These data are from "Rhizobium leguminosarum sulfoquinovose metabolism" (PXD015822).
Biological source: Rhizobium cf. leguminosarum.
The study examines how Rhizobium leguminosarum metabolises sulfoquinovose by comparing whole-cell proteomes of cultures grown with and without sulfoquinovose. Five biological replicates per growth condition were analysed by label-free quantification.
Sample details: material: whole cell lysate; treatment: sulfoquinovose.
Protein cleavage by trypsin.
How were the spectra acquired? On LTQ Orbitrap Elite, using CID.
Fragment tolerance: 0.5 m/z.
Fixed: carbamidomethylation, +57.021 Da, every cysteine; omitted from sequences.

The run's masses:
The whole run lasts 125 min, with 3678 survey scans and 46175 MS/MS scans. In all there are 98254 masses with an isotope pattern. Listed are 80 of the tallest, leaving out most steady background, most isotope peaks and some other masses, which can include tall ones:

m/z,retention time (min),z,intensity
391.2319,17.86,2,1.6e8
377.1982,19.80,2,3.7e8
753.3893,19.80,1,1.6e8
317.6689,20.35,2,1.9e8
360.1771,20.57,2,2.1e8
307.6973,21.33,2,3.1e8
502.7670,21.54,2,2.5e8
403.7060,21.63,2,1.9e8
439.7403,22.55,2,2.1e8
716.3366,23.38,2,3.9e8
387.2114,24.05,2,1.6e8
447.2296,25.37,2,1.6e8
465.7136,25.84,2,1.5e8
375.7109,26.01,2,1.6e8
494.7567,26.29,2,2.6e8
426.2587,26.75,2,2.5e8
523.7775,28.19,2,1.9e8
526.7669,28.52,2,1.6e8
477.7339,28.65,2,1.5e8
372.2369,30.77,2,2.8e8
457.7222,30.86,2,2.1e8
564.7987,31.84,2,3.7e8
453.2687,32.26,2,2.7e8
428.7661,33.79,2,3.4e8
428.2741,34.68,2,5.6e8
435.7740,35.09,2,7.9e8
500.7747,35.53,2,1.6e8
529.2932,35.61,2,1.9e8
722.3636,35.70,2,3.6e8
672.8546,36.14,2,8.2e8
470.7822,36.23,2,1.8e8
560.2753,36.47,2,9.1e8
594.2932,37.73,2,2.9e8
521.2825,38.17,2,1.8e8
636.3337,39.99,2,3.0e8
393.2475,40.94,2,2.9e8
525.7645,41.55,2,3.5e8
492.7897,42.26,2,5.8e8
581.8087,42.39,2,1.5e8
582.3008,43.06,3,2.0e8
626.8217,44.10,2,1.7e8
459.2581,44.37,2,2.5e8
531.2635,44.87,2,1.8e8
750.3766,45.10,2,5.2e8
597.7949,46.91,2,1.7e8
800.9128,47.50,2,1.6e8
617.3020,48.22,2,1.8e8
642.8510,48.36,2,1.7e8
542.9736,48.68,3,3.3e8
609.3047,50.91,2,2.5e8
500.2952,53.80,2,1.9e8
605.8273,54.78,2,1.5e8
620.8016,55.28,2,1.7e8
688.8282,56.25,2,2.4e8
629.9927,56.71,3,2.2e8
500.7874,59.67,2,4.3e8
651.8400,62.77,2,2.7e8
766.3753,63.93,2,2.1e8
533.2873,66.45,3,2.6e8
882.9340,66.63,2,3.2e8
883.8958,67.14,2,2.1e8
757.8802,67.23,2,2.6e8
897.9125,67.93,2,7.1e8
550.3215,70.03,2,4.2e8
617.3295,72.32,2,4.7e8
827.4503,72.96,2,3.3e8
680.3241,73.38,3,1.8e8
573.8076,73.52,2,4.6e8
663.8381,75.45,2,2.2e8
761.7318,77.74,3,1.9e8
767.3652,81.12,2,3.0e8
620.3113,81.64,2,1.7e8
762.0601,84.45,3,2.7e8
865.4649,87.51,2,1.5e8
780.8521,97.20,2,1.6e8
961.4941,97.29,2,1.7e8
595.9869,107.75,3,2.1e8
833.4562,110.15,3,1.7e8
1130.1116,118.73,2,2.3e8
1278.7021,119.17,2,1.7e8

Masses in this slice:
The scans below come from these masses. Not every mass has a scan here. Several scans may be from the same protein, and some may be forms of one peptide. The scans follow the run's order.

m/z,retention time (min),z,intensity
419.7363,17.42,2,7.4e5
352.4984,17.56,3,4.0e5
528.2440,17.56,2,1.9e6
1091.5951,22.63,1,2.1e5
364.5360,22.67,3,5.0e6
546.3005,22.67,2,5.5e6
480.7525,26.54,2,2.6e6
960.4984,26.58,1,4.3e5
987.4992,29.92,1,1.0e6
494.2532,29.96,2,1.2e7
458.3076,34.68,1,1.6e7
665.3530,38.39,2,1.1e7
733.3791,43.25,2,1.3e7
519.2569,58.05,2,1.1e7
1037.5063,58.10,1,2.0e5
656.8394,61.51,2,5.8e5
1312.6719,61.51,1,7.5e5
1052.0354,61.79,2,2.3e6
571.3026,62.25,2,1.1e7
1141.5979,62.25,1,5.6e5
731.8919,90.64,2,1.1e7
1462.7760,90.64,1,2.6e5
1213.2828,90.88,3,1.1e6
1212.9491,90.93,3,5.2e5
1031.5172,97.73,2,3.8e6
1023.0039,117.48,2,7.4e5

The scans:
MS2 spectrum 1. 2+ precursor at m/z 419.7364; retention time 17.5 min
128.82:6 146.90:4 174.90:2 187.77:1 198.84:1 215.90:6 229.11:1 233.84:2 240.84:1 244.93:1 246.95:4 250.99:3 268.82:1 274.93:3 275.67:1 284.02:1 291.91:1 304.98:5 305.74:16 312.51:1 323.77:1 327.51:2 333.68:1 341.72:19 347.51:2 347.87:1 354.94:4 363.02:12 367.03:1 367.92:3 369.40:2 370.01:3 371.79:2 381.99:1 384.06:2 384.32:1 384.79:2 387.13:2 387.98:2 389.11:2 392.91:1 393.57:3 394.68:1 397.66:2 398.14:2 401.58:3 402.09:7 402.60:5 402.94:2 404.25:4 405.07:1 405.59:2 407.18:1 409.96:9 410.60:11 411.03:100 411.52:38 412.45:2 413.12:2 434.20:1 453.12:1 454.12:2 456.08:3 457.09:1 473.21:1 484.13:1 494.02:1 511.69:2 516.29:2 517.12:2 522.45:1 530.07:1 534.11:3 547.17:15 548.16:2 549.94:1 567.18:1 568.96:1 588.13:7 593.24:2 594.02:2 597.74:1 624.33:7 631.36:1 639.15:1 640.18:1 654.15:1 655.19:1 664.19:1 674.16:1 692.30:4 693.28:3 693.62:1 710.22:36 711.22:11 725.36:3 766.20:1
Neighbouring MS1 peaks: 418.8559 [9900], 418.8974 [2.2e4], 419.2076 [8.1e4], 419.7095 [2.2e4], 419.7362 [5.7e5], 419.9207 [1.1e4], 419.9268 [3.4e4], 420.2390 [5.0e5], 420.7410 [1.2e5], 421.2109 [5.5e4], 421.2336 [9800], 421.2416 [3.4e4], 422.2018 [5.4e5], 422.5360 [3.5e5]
Peptide: KYLEASK
Certainty: medium, 80%
Other possibilities: something unlisted (very low, 20%)
Matched peaks: y1 (146.90), y2-18 (215.90), b2-17 (274.93), y3 (304.98), b3-17 (387.98), precursor-18^2+ (411.03), precursor-17^2+ (411.52), b4-17 (517.12), b4 (534.11), y5 (547.17), y5 isotope (548.16), b5-17 (588.13), y6 (710.22), y6 isotope (711.22)

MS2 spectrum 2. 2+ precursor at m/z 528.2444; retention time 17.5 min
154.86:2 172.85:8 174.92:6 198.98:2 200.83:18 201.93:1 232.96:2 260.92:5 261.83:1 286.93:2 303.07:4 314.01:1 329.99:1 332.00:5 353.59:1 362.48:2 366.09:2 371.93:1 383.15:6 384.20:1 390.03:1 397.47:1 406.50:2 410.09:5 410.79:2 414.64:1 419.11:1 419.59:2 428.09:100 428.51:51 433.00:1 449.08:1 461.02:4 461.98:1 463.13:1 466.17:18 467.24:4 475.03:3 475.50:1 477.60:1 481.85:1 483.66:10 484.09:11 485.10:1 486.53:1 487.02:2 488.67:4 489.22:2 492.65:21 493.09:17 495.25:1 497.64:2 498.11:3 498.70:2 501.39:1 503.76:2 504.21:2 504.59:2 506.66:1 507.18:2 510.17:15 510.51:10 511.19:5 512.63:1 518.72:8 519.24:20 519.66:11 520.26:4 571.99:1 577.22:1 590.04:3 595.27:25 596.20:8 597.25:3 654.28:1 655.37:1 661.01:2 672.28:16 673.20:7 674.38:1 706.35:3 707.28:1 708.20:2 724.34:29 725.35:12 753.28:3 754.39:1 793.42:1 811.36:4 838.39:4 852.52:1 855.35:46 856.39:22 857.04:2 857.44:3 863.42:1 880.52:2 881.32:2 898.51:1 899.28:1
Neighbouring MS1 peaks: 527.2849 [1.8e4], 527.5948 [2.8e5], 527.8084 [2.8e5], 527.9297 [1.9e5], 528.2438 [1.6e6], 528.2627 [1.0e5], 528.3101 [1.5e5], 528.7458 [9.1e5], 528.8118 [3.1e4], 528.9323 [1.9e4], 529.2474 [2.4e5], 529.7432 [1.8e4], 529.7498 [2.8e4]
Peptide: AEMEEYKR
Certainty: high, 99%
Matched peaks: y1 (174.92), y2 (303.07), b3 (332.00), y6^2+ (428.09), b4 (461.02), b4 isotope (461.98), y3 (466.17), y3 isotope (467.24), y7-18^2+ (483.66), y7^2+ (492.65), precursor-18^2+ (519.24), b5 (590.04), y4 (595.27), y4 isotope (596.20), y5-18 (706.35), y5 (724.34), y5 isotope (725.35), b6 (753.28), b6 isotope (754.39), y6-17 (838.39), y6 (855.35), y6 isotope (856.39), b7 (881.32)

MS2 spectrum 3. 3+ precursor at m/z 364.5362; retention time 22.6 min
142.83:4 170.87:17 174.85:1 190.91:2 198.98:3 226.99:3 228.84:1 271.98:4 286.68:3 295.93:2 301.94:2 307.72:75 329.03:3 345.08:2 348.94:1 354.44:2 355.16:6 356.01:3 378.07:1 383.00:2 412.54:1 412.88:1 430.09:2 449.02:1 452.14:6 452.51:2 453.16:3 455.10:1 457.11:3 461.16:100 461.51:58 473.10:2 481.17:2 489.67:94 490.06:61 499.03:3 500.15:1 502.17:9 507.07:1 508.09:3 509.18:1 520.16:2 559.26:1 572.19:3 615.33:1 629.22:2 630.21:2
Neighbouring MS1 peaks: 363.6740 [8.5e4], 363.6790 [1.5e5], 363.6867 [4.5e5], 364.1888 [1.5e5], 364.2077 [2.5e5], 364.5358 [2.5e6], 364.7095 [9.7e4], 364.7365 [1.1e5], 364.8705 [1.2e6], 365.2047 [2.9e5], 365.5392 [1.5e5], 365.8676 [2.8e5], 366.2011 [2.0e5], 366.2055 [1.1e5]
Peptide: LGPDHVQAVR
Certainty: high, 99%
Matched peaks: b2 (170.87), y5^2+ (286.68), y8^3+ (307.72), y3 (345.08), y8^2+ (461.16), y9^2+ (489.67), b5-18 (502.17), b5 (520.16), y5 (572.19)

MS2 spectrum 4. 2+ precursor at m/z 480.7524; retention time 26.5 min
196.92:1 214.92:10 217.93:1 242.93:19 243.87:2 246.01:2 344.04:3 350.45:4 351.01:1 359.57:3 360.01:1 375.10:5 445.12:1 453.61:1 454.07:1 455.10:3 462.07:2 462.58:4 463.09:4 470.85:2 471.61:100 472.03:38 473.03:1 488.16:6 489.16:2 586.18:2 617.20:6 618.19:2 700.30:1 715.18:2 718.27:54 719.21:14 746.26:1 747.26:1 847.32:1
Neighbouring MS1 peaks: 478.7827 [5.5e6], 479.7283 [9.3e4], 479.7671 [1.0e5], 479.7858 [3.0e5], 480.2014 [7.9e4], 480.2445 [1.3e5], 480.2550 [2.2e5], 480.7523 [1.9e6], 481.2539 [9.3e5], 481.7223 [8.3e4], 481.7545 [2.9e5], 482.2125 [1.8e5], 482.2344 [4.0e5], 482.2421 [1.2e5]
Peptide: LETEIEAR
Certainty: high, 99%
Matched peaks: a2 (214.92), b2 (242.93), y2 (246.01), b3 (344.04), y6^2+ (359.57), y3 (375.10), b4-18 (455.10), precursor-18^2+ (471.61), y4 (488.16), y4 isotope (489.16), b5 (586.18), y5 (617.20), y5 isotope (618.19), b6 (715.18), y6 (718.27), y6 isotope (719.21)

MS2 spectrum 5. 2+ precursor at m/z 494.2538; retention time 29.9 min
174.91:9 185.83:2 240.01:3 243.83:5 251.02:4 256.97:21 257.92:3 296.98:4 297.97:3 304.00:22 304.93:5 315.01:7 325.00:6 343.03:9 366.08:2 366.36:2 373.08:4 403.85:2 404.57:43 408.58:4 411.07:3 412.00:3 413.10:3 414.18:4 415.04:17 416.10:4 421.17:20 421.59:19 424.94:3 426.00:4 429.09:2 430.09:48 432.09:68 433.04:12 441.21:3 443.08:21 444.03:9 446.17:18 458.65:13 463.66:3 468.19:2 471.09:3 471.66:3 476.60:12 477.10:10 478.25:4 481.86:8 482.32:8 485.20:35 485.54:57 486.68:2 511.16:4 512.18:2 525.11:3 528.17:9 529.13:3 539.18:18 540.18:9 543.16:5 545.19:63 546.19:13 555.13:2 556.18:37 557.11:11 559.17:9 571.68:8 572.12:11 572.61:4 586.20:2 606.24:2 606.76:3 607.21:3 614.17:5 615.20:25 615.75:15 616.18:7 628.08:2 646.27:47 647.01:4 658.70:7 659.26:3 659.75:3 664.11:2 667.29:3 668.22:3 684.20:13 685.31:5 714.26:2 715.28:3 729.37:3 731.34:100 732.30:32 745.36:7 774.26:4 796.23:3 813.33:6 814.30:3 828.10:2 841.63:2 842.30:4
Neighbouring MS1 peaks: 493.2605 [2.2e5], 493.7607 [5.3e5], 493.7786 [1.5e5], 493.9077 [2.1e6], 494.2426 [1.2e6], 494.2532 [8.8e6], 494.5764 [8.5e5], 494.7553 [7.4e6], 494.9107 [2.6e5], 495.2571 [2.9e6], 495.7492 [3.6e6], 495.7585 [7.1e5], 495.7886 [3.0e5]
Peptide: AGQWLQER
Certainty: high, 99%
Matched peaks: y1 (174.91), b3-17 (240.01), b3 (256.97), y2 (304.00), y3-17 (415.04), y3-17 isotope (416.10), y6^2+ (430.09), y3 (432.09), y3 isotope (433.04), b4 (443.08), y7^2+ (458.65), precursor-18^2+ (485.54), y4-17 or a5 (528.17), b5-17 (539.18), b5-17 isotope (540.18), y4 (545.19), y4 isotope (546.19), b5 (556.18), b5 isotope (557.11), b6-17 (667.29), b6 (684.20), b6 isotope (685.31), y5-17 (714.26), y5 (731.34), y5 isotope (732.30), b7-17 (796.23), b7 (813.33), b7 isotope (814.30), y6-17 (842.30)

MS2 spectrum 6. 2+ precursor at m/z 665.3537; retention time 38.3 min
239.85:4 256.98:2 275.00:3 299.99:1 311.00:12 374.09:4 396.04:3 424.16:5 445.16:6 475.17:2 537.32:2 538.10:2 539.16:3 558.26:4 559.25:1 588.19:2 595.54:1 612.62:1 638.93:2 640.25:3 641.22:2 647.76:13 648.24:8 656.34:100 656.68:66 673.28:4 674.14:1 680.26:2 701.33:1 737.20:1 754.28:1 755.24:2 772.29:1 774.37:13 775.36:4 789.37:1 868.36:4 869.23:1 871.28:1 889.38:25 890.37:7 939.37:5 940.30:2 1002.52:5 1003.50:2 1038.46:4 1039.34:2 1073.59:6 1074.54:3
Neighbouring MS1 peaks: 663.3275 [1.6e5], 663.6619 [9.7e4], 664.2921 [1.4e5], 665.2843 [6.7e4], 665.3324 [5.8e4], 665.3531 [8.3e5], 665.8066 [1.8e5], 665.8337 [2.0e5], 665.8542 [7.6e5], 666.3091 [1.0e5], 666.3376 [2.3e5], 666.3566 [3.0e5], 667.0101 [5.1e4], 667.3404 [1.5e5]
Peptide: QQALDTDLAVQK
Certainty: high, 99%
Matched peaks: y2 (275.00), b3-17 (311.00), y3 (374.09), b4-17 (424.16), y4 (445.16), b5-18 (538.10), b5-17 (539.16), y5 (558.26), y5 isotope (559.25), b6-17 (640.25), b6-17 isotope (641.22), precursor-18^2+ (656.34), y6 (673.28), y6 isotope (674.14), b7-17 (755.24), b7 (772.29), y7 (774.37), y7 isotope (775.36), b8-17 (868.36), b8-17 isotope (869.23), y8 (889.38), y8 isotope (890.37), b9-17 (939.37), b9-17 isotope (940.30), y9 (1002.52), y9 isotope (1003.50), b10-17 (1038.46), b10-17 isotope (1039.34), y10 (1073.59), y10 isotope (1074.54)

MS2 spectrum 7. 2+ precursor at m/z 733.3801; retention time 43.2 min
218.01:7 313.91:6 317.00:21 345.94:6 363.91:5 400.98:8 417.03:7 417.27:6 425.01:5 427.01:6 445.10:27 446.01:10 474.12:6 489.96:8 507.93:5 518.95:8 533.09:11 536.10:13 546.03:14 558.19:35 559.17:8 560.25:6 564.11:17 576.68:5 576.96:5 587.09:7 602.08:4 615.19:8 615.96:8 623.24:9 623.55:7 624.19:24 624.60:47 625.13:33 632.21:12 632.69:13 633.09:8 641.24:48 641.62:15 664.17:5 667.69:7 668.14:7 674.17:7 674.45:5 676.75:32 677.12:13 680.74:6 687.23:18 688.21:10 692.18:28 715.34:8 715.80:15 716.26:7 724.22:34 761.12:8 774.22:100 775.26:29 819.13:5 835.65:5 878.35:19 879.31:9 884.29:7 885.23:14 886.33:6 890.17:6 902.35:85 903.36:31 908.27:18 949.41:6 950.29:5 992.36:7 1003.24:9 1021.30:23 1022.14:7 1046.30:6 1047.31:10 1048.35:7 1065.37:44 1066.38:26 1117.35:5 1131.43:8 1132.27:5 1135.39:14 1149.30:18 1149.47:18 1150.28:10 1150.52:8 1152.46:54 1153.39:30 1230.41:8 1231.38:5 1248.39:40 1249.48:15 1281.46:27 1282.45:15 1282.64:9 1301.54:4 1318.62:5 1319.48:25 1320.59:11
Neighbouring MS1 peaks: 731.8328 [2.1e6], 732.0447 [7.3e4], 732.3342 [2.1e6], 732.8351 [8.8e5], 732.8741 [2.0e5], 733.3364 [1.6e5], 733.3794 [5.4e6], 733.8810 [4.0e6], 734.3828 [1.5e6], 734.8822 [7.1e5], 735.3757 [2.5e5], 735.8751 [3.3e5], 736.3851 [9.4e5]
Peptide: IAESYQSELQVAK
Certainty: high, 99%
Matched peaks: y2 (218.01), b3 (313.91), y3 (317.00), b4 (400.98), y4-18 (427.01), y4 (445.10), y4 isotope (446.01), y9^2+ (533.09), a5 (536.10), b5-18 (546.03), y5 (558.19), y5 isotope (559.17), b5 (564.11), y10^2+ (576.68), y11^2+ (641.24), a6 (664.17), b6-18 (674.17), y12^2+ (676.75), y6 (687.23), y6 isotope (688.21), b6 (692.18), precursor-18^2+ (724.22), b7-18 (761.12), y7 (774.22), y7 isotope (775.26), y8-18 (884.29), b8-18 (890.17), y8 (902.35), y8 isotope (903.36), b8 (908.27), b9-18 (1003.24), b9 (1021.30), b9 isotope (1022.14), y9 (1065.37), y9 isotope (1066.38), b10-18 (1131.43), y10-17 (1135.39), b10 (1149.47), b10 isotope (1150.28), y10 (1152.46), y10 isotope (1153.39), b11-18 (1230.41), b11 (1248.39), b11 isotope (1249.48), y11 (1281.46), y11 isotope (1282.45), b12-18 (1301.54), b12 (1319.48), b12 isotope (1320.59)

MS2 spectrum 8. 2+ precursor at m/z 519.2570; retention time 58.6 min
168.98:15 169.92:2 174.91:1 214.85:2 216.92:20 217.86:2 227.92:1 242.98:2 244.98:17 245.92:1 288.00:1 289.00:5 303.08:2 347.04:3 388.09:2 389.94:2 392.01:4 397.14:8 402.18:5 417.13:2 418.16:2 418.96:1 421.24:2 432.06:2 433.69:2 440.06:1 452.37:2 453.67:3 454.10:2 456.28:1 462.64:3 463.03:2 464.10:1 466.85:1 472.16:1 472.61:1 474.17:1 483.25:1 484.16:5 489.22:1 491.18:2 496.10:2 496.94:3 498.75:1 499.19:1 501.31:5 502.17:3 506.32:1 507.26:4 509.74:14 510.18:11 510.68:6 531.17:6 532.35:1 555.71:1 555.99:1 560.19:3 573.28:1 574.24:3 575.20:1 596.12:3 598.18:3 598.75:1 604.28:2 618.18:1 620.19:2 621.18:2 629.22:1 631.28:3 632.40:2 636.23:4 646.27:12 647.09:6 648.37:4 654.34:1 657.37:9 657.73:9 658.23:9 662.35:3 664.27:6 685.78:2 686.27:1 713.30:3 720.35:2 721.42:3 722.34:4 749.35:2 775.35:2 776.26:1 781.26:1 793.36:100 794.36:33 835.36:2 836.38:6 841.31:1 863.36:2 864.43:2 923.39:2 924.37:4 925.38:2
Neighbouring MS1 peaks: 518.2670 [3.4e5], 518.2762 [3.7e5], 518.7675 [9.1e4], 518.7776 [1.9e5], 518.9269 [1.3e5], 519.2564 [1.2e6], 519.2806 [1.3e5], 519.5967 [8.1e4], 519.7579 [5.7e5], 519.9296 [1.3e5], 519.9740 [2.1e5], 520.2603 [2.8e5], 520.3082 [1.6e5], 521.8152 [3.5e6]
Peptide: LMFDELNR
Certainty: high, 99%
Matched peaks: b2 (244.98), y2 (289.00), y6^2+ (397.14), y3 (402.18), y7^2+ (462.64), b4 (507.26), precursor-18^2+ (510.18), y4 (531.17), y4 isotope (532.35), b5 (636.23), y5 (646.27), y5 isotope (647.09), y6 (793.36), y6 isotope (794.36), b7 (863.36), y7 (924.37), y7 isotope (925.38)

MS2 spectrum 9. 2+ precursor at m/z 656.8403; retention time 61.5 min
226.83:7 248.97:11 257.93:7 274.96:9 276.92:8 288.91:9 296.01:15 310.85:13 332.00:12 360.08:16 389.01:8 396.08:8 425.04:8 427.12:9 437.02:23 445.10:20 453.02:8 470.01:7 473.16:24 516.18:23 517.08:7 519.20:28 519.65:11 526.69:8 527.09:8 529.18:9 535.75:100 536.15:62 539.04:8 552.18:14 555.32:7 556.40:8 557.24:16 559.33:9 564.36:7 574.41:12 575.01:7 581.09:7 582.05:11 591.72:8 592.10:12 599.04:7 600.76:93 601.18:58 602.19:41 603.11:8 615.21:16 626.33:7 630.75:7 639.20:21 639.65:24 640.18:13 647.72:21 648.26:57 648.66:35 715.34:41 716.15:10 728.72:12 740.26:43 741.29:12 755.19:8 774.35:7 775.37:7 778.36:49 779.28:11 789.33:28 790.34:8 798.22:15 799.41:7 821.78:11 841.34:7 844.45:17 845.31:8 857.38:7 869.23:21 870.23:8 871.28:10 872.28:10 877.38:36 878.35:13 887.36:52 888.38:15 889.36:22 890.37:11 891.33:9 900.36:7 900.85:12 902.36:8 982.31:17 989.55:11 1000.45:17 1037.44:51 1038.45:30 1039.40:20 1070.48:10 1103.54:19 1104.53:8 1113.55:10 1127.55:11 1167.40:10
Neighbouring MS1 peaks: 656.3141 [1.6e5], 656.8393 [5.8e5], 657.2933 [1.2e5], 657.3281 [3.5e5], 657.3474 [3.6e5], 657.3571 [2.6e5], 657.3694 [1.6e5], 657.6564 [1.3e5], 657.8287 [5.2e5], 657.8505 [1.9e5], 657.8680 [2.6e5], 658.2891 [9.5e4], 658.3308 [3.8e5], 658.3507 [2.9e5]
Compared with scan 6, this peptide measures about 17.03 Da lighter. Shared peaks include that scan's y7 and y8. Moved by the same mass: that scan's b7 to 755.19.
Peptide: (pyro)-QQALDTDLAVQK
Certainty: fairly high, 90%
Matched peaks: a4 (396.08), y4 or y8^2+ (445.10), y11^2+ (601.18), precursor-18^2+ (648.26), precursor-17^2+ (648.66), b7 (755.19), y7 (774.35), y8 (889.36), y8 isotope (890.37)

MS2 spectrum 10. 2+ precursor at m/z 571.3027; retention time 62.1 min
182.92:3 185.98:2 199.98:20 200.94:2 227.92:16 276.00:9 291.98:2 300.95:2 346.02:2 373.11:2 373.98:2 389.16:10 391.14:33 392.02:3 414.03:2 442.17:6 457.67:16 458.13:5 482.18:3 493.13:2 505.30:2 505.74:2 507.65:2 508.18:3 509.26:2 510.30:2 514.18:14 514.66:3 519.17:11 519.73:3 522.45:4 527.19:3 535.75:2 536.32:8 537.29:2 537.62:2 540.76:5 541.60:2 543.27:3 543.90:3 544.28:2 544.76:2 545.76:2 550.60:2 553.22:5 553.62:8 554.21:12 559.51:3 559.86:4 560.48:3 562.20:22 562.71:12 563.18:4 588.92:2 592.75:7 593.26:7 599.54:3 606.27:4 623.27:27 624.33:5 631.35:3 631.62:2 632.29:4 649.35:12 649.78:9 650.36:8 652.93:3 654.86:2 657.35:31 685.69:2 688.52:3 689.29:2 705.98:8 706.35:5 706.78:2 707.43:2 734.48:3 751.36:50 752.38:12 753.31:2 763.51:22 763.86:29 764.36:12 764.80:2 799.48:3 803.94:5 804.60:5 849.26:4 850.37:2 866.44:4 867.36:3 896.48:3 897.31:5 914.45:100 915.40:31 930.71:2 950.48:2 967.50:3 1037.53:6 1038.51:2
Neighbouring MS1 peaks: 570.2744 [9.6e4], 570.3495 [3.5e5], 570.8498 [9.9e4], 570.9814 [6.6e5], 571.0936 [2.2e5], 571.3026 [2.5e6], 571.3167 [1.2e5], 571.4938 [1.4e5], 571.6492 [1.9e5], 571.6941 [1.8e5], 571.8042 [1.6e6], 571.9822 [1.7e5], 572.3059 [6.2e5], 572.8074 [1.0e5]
Peptide: NLYQSFLTR
Certainty: high, 99%
Matched peaks: a2 (199.98), b2 (227.92), y2 (276.00), b3-18 (373.11), y3 (389.16), b3 (391.14), b3 isotope (392.02), y7^2+ (457.67), y8^2+ (514.18), b4 (519.17), y4 (536.32), y4 isotope (537.29), precursor-18^2+ (562.20), y5 (623.27), y5 isotope (624.33), y6 (751.36), y6 isotope (752.38), b6 (753.31), b7-17 (849.26), b7-17 isotope (850.37), b7 (866.44), y7-18 (896.48), y7 (914.45), y7 isotope (915.40), b8-17 (950.48), b8 (967.50)

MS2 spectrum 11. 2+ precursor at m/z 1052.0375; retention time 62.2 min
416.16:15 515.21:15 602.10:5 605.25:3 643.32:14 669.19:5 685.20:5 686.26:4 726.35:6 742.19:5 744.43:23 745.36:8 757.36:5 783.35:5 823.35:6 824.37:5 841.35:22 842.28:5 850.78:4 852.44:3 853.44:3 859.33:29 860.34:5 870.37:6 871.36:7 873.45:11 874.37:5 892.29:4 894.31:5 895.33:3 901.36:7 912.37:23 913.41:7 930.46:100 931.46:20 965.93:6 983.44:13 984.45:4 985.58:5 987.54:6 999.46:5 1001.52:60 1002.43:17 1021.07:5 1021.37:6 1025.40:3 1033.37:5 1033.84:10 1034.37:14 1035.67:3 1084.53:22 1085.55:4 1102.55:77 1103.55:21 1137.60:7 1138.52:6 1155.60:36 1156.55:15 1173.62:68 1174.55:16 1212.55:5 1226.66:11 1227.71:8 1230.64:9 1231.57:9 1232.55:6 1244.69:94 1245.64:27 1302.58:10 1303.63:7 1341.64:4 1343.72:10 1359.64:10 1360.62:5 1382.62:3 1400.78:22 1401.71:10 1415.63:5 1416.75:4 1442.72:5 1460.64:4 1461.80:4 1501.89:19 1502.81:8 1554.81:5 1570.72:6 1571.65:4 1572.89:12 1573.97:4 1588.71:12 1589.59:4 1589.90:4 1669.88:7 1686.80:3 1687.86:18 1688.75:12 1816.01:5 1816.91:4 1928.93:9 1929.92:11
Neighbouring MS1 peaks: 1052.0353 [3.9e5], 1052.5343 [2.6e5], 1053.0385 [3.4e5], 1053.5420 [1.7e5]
Peptide: DSVTQATGVAATAGETQVQLR
Certainty: high, 99%
Matched peaks: y3 (416.16), y4 (515.21), y5 (643.32), y6-18 (726.35), y6 (744.43), y6 isotope (745.36), b9-18 (841.35), b9-18 isotope (842.28), b9 (859.33), b9 isotope (860.34), y7 (873.45), y7 isotope (874.37), b10-18 (912.37), y8 or b10 (930.46), b11-18 (983.44), y9 or b11 (1001.52), b12-18 or y10-18 (1084.53), y10 (1102.55), y10 isotope (1103.55), b13-18 (1155.60), y11 (1173.62), y11 isotope (1174.55), b14-18 (1212.55), y12-18 (1226.66), y12-18 isotope (1227.71), b14 (1230.64), y12 (1244.69), y12 isotope (1245.64), b15-18 (1341.64), y13 (1343.72), b15 (1359.64), b15 isotope (1360.62), y14 (1400.78), y14 isotope (1401.71), b16-18 (1442.72), b16 (1460.64), b16 isotope (1461.80), y15 (1501.89), y15 isotope (1502.81), y16-18 (1554.81), b17-18 (1570.72), y16 (1572.89), y16 isotope (1573.97), b17 (1588.71), b17 isotope (1589.59), b18-18 (1669.88), b18 (1687.86), b18 isotope (1688.75), b19 (1816.01), b19 isotope (1816.91), b20 (1928.93), b20 isotope (1929.92)

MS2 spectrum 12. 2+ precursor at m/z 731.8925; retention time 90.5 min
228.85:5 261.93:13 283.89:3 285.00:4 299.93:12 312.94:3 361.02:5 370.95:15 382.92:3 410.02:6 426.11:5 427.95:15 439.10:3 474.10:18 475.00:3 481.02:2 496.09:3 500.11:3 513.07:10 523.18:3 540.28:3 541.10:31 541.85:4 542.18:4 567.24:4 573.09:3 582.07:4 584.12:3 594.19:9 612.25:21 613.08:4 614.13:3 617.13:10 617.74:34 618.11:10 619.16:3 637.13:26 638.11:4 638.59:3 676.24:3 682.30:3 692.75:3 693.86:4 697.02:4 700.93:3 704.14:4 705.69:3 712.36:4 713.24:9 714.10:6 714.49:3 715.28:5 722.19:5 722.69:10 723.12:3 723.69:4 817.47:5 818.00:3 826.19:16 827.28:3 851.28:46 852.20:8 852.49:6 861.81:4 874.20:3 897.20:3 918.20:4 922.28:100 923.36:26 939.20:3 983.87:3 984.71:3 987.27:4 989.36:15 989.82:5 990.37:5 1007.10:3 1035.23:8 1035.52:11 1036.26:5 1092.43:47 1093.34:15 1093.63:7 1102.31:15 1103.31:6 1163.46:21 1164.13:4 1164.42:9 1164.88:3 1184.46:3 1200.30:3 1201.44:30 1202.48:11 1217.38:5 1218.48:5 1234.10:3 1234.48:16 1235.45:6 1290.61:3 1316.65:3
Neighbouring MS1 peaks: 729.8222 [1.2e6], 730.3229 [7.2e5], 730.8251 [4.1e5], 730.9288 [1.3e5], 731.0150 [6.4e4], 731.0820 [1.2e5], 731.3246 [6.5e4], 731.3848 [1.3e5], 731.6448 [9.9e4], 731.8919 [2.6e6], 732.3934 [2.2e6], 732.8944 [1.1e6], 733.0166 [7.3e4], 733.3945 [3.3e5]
Peptide: DIAAGIADVYLVDK
Certainty: high, 99%
Matched peaks: b2 (228.85), y2 (261.93), b3 (299.93), y3 (361.02), b4 (370.95), b5-18 (410.02), b5 (427.95), y4 (474.10), y4 isotope (475.00), a6 (513.07), b6-18 (523.18), b6 (541.10), a7 (584.12), b7-18 (594.19), b7 (612.25), b7 isotope (613.08), y12^2+ (617.74), y5 (637.13), y5 isotope (638.11), precursor-18^2+ (722.69), b9 (826.19), b9 isotope (827.28), y7 (851.28), y7 isotope (852.20), y8 (922.28), y8 isotope (923.36), b10 (989.36), y9 (1035.52), y10 (1092.43), y10 isotope (1093.34), b11 (1102.31), b11 isotope (1103.31), y11 (1163.46), b12 (1201.44), b12 isotope (1202.48), y12 (1234.48), y12 isotope (1235.45)

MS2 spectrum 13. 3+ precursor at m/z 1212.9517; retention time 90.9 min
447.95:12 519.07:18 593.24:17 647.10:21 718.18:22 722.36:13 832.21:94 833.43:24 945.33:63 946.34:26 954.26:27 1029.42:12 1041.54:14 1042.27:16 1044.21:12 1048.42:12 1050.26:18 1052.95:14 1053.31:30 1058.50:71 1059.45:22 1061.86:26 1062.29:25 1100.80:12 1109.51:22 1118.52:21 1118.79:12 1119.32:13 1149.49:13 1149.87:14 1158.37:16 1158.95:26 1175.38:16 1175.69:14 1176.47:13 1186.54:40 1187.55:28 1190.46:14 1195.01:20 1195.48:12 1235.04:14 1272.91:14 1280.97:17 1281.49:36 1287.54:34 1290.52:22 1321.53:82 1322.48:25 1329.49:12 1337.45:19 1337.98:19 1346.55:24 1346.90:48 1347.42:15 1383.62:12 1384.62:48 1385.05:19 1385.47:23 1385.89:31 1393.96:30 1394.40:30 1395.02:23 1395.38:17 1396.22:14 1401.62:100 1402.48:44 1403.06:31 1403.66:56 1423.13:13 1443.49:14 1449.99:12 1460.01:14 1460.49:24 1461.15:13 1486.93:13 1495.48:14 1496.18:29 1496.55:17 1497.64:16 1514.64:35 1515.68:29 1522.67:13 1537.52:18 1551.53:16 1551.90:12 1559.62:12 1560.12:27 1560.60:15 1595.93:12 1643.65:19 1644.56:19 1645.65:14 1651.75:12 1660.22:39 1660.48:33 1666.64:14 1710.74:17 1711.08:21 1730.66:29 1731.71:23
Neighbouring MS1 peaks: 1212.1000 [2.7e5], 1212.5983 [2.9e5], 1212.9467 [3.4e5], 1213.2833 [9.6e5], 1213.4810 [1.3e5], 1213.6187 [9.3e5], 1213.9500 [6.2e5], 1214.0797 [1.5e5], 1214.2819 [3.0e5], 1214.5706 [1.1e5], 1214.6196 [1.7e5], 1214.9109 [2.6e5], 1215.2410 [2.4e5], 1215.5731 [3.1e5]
Peptide: GEHGLVEAGSGTLISEQQLSEINTQLINAQAETAK
Certainty: high, 99%
Matched peaks: y5 (519.07), b6 (593.24), y6 (647.10), y7 (718.18), y8 (832.21), y9 (945.33), y9 isotope (946.34), y10 (1058.50), y10 isotope (1059.45), b21^2+ (1061.86), b22^2+ (1118.52), y21^2+ (1158.95), b23^2+ (1175.38), y11 (1186.54), y11 isotope (1187.55), b13-18 (1190.46), y12 (1287.54), b25^2+ (1290.52), b14 (1321.53), b14 isotope (1322.48), b26^2+ (1346.90), y13-18 (1383.62), y26^2+ (1393.96), y13 (1401.62), y13 isotope (1402.48), b27^2+ (1403.66), y27^2+ (1423.13), b28^2+ (1460.01), y14 (1514.64), y14 isotope (1515.68), y29^2+ (1522.67), b30^2+ (1560.12), y15 (1643.65), y15 isotope (1644.56), b32^2+ (1660.22), b33^2+ (1710.74), y16 (1730.66), y16 isotope (1731.71)

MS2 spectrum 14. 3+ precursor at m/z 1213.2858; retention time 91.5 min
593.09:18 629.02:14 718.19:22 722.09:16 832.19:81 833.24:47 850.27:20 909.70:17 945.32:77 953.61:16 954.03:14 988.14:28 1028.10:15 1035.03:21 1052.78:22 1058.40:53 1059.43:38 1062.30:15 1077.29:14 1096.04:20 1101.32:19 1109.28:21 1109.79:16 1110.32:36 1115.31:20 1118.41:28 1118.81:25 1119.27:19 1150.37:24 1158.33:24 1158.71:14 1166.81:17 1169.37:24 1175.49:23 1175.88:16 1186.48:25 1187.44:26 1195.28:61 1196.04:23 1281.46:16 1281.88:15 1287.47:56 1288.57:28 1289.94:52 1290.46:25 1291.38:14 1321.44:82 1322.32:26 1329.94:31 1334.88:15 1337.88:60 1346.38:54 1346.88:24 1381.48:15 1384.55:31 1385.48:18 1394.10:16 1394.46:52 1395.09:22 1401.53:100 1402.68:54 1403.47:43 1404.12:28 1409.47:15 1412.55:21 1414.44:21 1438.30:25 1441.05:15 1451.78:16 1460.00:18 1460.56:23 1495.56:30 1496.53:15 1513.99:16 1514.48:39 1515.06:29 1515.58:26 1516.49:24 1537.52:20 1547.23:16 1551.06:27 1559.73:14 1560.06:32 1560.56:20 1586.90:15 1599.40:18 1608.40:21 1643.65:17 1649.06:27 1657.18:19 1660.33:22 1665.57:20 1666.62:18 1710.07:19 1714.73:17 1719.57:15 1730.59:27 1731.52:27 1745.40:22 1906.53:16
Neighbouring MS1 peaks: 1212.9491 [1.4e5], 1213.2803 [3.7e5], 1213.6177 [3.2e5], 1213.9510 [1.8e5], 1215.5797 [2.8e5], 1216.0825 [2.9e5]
Peptide: GEHGLVEAGSGTLISEQQLSEINTQLINAQAETAK via the M+1 peak
Certainty: high, 98%
Matched peaks: b6 (593.09), y7 (718.19), b7 (722.09), y8 (832.19), b9 (850.27), y9 (945.32), b19^2+ (954.03), b21-18^2+ (1052.78), y10 (1058.40), y10 isotope (1059.43), b21^2+ (1062.30), b12-18 (1077.29), b22^2+ (1118.41), y21^2+ (1158.33), b23^2+ (1175.49), y11 (1186.48), y12 (1287.47), y12 isotope (1288.57), b25^2+ (1289.94), b14 (1321.44), b14 isotope (1322.32), b26^2+ (1346.38), y13-17 (1384.55), y13-17 isotope (1385.48), y26^2+ or b27-18^2+ (1394.10), y13 (1401.53), y13 isotope (1402.68), b28^2+ (1460.56), b29^2+ (1495.56), y14 (1514.48), b16 (1537.52), b30^2+ (1560.06), y15 (1643.65), y32^2+ (1657.18), b17 (1665.57), b17 isotope (1666.62), b33^2+ (1710.07), y16 (1730.59), y16 isotope (1731.52)

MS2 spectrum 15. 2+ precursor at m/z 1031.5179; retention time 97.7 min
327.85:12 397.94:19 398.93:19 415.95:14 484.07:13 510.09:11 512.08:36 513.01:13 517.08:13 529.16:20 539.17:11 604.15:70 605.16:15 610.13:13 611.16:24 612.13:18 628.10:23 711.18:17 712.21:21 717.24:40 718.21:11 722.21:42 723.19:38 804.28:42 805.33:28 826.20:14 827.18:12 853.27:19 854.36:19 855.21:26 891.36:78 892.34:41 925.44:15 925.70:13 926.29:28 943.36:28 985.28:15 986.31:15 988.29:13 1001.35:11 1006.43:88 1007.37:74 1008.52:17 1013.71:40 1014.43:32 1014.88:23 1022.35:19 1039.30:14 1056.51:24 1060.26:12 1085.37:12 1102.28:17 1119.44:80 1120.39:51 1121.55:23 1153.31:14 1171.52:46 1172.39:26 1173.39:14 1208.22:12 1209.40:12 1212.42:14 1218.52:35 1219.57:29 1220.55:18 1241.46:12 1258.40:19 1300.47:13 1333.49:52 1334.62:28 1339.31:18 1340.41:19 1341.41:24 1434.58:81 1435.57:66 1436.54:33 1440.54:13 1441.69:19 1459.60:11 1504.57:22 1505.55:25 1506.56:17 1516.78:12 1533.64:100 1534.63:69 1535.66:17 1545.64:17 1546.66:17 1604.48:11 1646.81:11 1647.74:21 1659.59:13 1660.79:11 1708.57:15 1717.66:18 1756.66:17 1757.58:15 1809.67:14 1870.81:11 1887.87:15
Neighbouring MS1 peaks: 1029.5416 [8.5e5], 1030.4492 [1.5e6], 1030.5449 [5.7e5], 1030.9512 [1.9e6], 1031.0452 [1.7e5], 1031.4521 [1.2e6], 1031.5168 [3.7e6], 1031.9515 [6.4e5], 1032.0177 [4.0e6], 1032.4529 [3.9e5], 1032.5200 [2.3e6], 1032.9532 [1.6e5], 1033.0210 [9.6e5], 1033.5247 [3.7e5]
Peptide: QTDAIVTDVLDSSISNDLR
Certainty: high, 99%
Matched peaks: b4 (415.95), b5-17 (512.08), b5-17 isotope (513.01), y4 (517.08), b5 (529.16), y5 (604.15), y5 isotope (605.16), b6-17 (611.16), b6 (628.10), b7-18 (711.18), b7-17 (712.21), y6 (717.24), y6 isotope (718.21), y7 (804.28), b8-18 (826.20), y8 (891.36), y8 isotope (892.34), b9-18 (925.44), b9-17 (926.29), b9 (943.36), y9 (1006.43), precursor-18^2+ (1022.35), b10 (1056.51), y10 (1119.44), y10 isotope (1120.39), b11 (1171.52), b11 isotope (1172.39), y11 (1218.52), y11 isotope (1219.57), b12-17 (1241.46), b12 (1258.40), y12 (1333.49), y12 isotope (1334.62), y13 (1434.58), y13 isotope (1435.57), b14-18 (1440.54), y14 (1533.64), y14 isotope (1534.63), b15 (1545.64), b15 isotope (1546.66), y15 (1646.81), b16 (1659.59), y16 (1717.66), b17-18 (1756.66), b17-18 isotope (1757.58), b18-17 (1870.81), b18 (1887.87)

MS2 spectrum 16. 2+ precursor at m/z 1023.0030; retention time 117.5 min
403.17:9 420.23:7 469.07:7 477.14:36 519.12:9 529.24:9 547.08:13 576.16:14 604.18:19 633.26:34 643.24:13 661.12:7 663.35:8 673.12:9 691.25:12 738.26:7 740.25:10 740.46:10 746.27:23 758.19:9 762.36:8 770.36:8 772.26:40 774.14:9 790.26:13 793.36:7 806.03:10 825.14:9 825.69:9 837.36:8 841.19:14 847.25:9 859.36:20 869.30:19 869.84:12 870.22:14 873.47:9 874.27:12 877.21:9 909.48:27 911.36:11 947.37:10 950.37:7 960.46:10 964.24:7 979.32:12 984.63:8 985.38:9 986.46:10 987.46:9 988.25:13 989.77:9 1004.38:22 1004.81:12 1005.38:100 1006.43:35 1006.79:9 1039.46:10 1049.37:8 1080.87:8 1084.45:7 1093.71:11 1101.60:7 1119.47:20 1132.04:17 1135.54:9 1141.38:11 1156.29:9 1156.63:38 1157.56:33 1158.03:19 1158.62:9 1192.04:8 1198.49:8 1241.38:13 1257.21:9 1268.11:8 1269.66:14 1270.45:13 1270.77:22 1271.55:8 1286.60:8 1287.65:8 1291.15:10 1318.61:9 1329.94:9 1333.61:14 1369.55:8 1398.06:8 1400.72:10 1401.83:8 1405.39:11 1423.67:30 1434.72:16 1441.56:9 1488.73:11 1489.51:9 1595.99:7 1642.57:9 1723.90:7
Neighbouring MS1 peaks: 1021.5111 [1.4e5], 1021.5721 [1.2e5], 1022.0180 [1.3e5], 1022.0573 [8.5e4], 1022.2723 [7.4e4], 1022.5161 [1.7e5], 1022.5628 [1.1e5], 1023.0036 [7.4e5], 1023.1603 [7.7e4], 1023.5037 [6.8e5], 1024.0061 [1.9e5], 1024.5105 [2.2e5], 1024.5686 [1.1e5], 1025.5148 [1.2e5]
Against scan 15, the neutral mass is about 17.03 Da lighter. Shared peaks include scan 15's y5, y9, y10, y12 and y13. Shifted by that mass: scan 15's b10 to 1039.46, b12 to 1241.38.
Peptide: (pyro)-QTDAIVTDVLDSSISNDLR
Certainty: fairly high, 90%
Matched peaks: y3 (403.17), y5 (604.18), y16^2+ (859.36), y9 (1006.43), b10 (1039.46), y10-18 (1101.60), y10 (1119.47), b12 (1241.38), y12 (1333.61), b14-18 (1423.67), y13 (1434.72), b14 (1441.56)

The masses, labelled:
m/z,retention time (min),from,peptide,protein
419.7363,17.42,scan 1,KYLEASK (uncertain),"non-specific protein-tyrosine kinase (A0A7Y2W7U8), if the peptide is right"
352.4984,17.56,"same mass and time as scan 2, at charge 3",AEMEEYKR,non-specific protein-tyrosine kinase (A0A7Y2W7U8)
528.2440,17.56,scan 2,AEMEEYKR,non-specific protein-tyrosine kinase (A0A7Y2W7U8)
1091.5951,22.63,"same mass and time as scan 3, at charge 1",LGPDHVQAVR,non-specific protein-tyrosine kinase (A0A7Y2W7U8)
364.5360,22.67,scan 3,LGPDHVQAVR,non-specific protein-tyrosine kinase (A0A7Y2W7U8)
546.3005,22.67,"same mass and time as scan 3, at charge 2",LGPDHVQAVR,non-specific protein-tyrosine kinase (A0A7Y2W7U8)
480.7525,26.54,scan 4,LETEIEAR,non-specific protein-tyrosine kinase (A0A7Y2W7U8)
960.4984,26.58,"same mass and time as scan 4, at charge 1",LETEIEAR,non-specific protein-tyrosine kinase (A0A7Y2W7U8)
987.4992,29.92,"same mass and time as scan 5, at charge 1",AGQWLQER,non-specific protein-tyrosine kinase (A0A7Y2W7U8)
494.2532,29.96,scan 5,AGQWLQER,non-specific protein-tyrosine kinase (A0A7Y2W7U8)
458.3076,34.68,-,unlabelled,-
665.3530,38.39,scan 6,QQALDTDLAVQK,non-specific protein-tyrosine kinase (A0A7Y2W7U8)
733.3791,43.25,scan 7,IAESYQSELQVAK,non-specific protein-tyrosine kinase (A0A7Y2W7U8)
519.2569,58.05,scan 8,LMFDELNR,non-specific protein-tyrosine kinase (A0A7Y2W7U8)
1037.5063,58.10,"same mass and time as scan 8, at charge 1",LMFDELNR,non-specific protein-tyrosine kinase (A0A7Y2W7U8)
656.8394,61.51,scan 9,(pyro)-QQALDTDLAVQK,non-specific protein-tyrosine kinase (A0A7Y2W7U8)
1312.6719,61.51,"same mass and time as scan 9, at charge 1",(pyro)-QQALDTDLAVQK,non-specific protein-tyrosine kinase (A0A7Y2W7U8)
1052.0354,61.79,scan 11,DSVTQATGVAATAGETQVQLR,non-specific protein-tyrosine kinase (A0A7Y2W7U8)
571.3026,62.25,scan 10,NLYQSFLTR,non-specific protein-tyrosine kinase (A0A7Y2W7U8)
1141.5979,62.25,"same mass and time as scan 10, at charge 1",NLYQSFLTR,non-specific protein-tyrosine kinase (A0A7Y2W7U8)
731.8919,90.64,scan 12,DIAAGIADVYLVDK,non-specific protein-tyrosine kinase (A0A7Y2W7U8)
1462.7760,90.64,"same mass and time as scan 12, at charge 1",DIAAGIADVYLVDK,non-specific protein-tyrosine kinase (A0A7Y2W7U8)
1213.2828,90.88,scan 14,GEHGLVEAGSGTLISEQQLSEINTQLINAQAETAK via the M+1 peak,non-specific protein-tyrosine kinase (A0A7Y2W7U8)
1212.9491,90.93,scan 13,GEHGLVEAGSGTLISEQQLSEINTQLINAQAETAK,non-specific protein-tyrosine kinase (A0A7Y2W7U8)
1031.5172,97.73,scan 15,QTDAIVTDVLDSSISNDLR,non-specific protein-tyrosine kinase (A0A7Y2W7U8)
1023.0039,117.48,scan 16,(pyro)-QTDAIVTDVLDSSISNDLR,non-specific protein-tyrosine kinase (A0A7Y2W7U8)

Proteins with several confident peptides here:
- Scans 2, 3, 4, 5, 6, 7, 8, 9, 10, 11, 12, 13, 14, 15 and 16: 12 peptides of non-specific protein-tyrosine kinase (HLI17_26515, A0A7Y2W7U8, Rhizobium laguerreae). These scans cover residues 195-208, 219-226, 232-243, 246-280, 296-314, 323-340, 343-371, 379-399 and 410-418 of its 758 residues. Scan 1 may belong here too.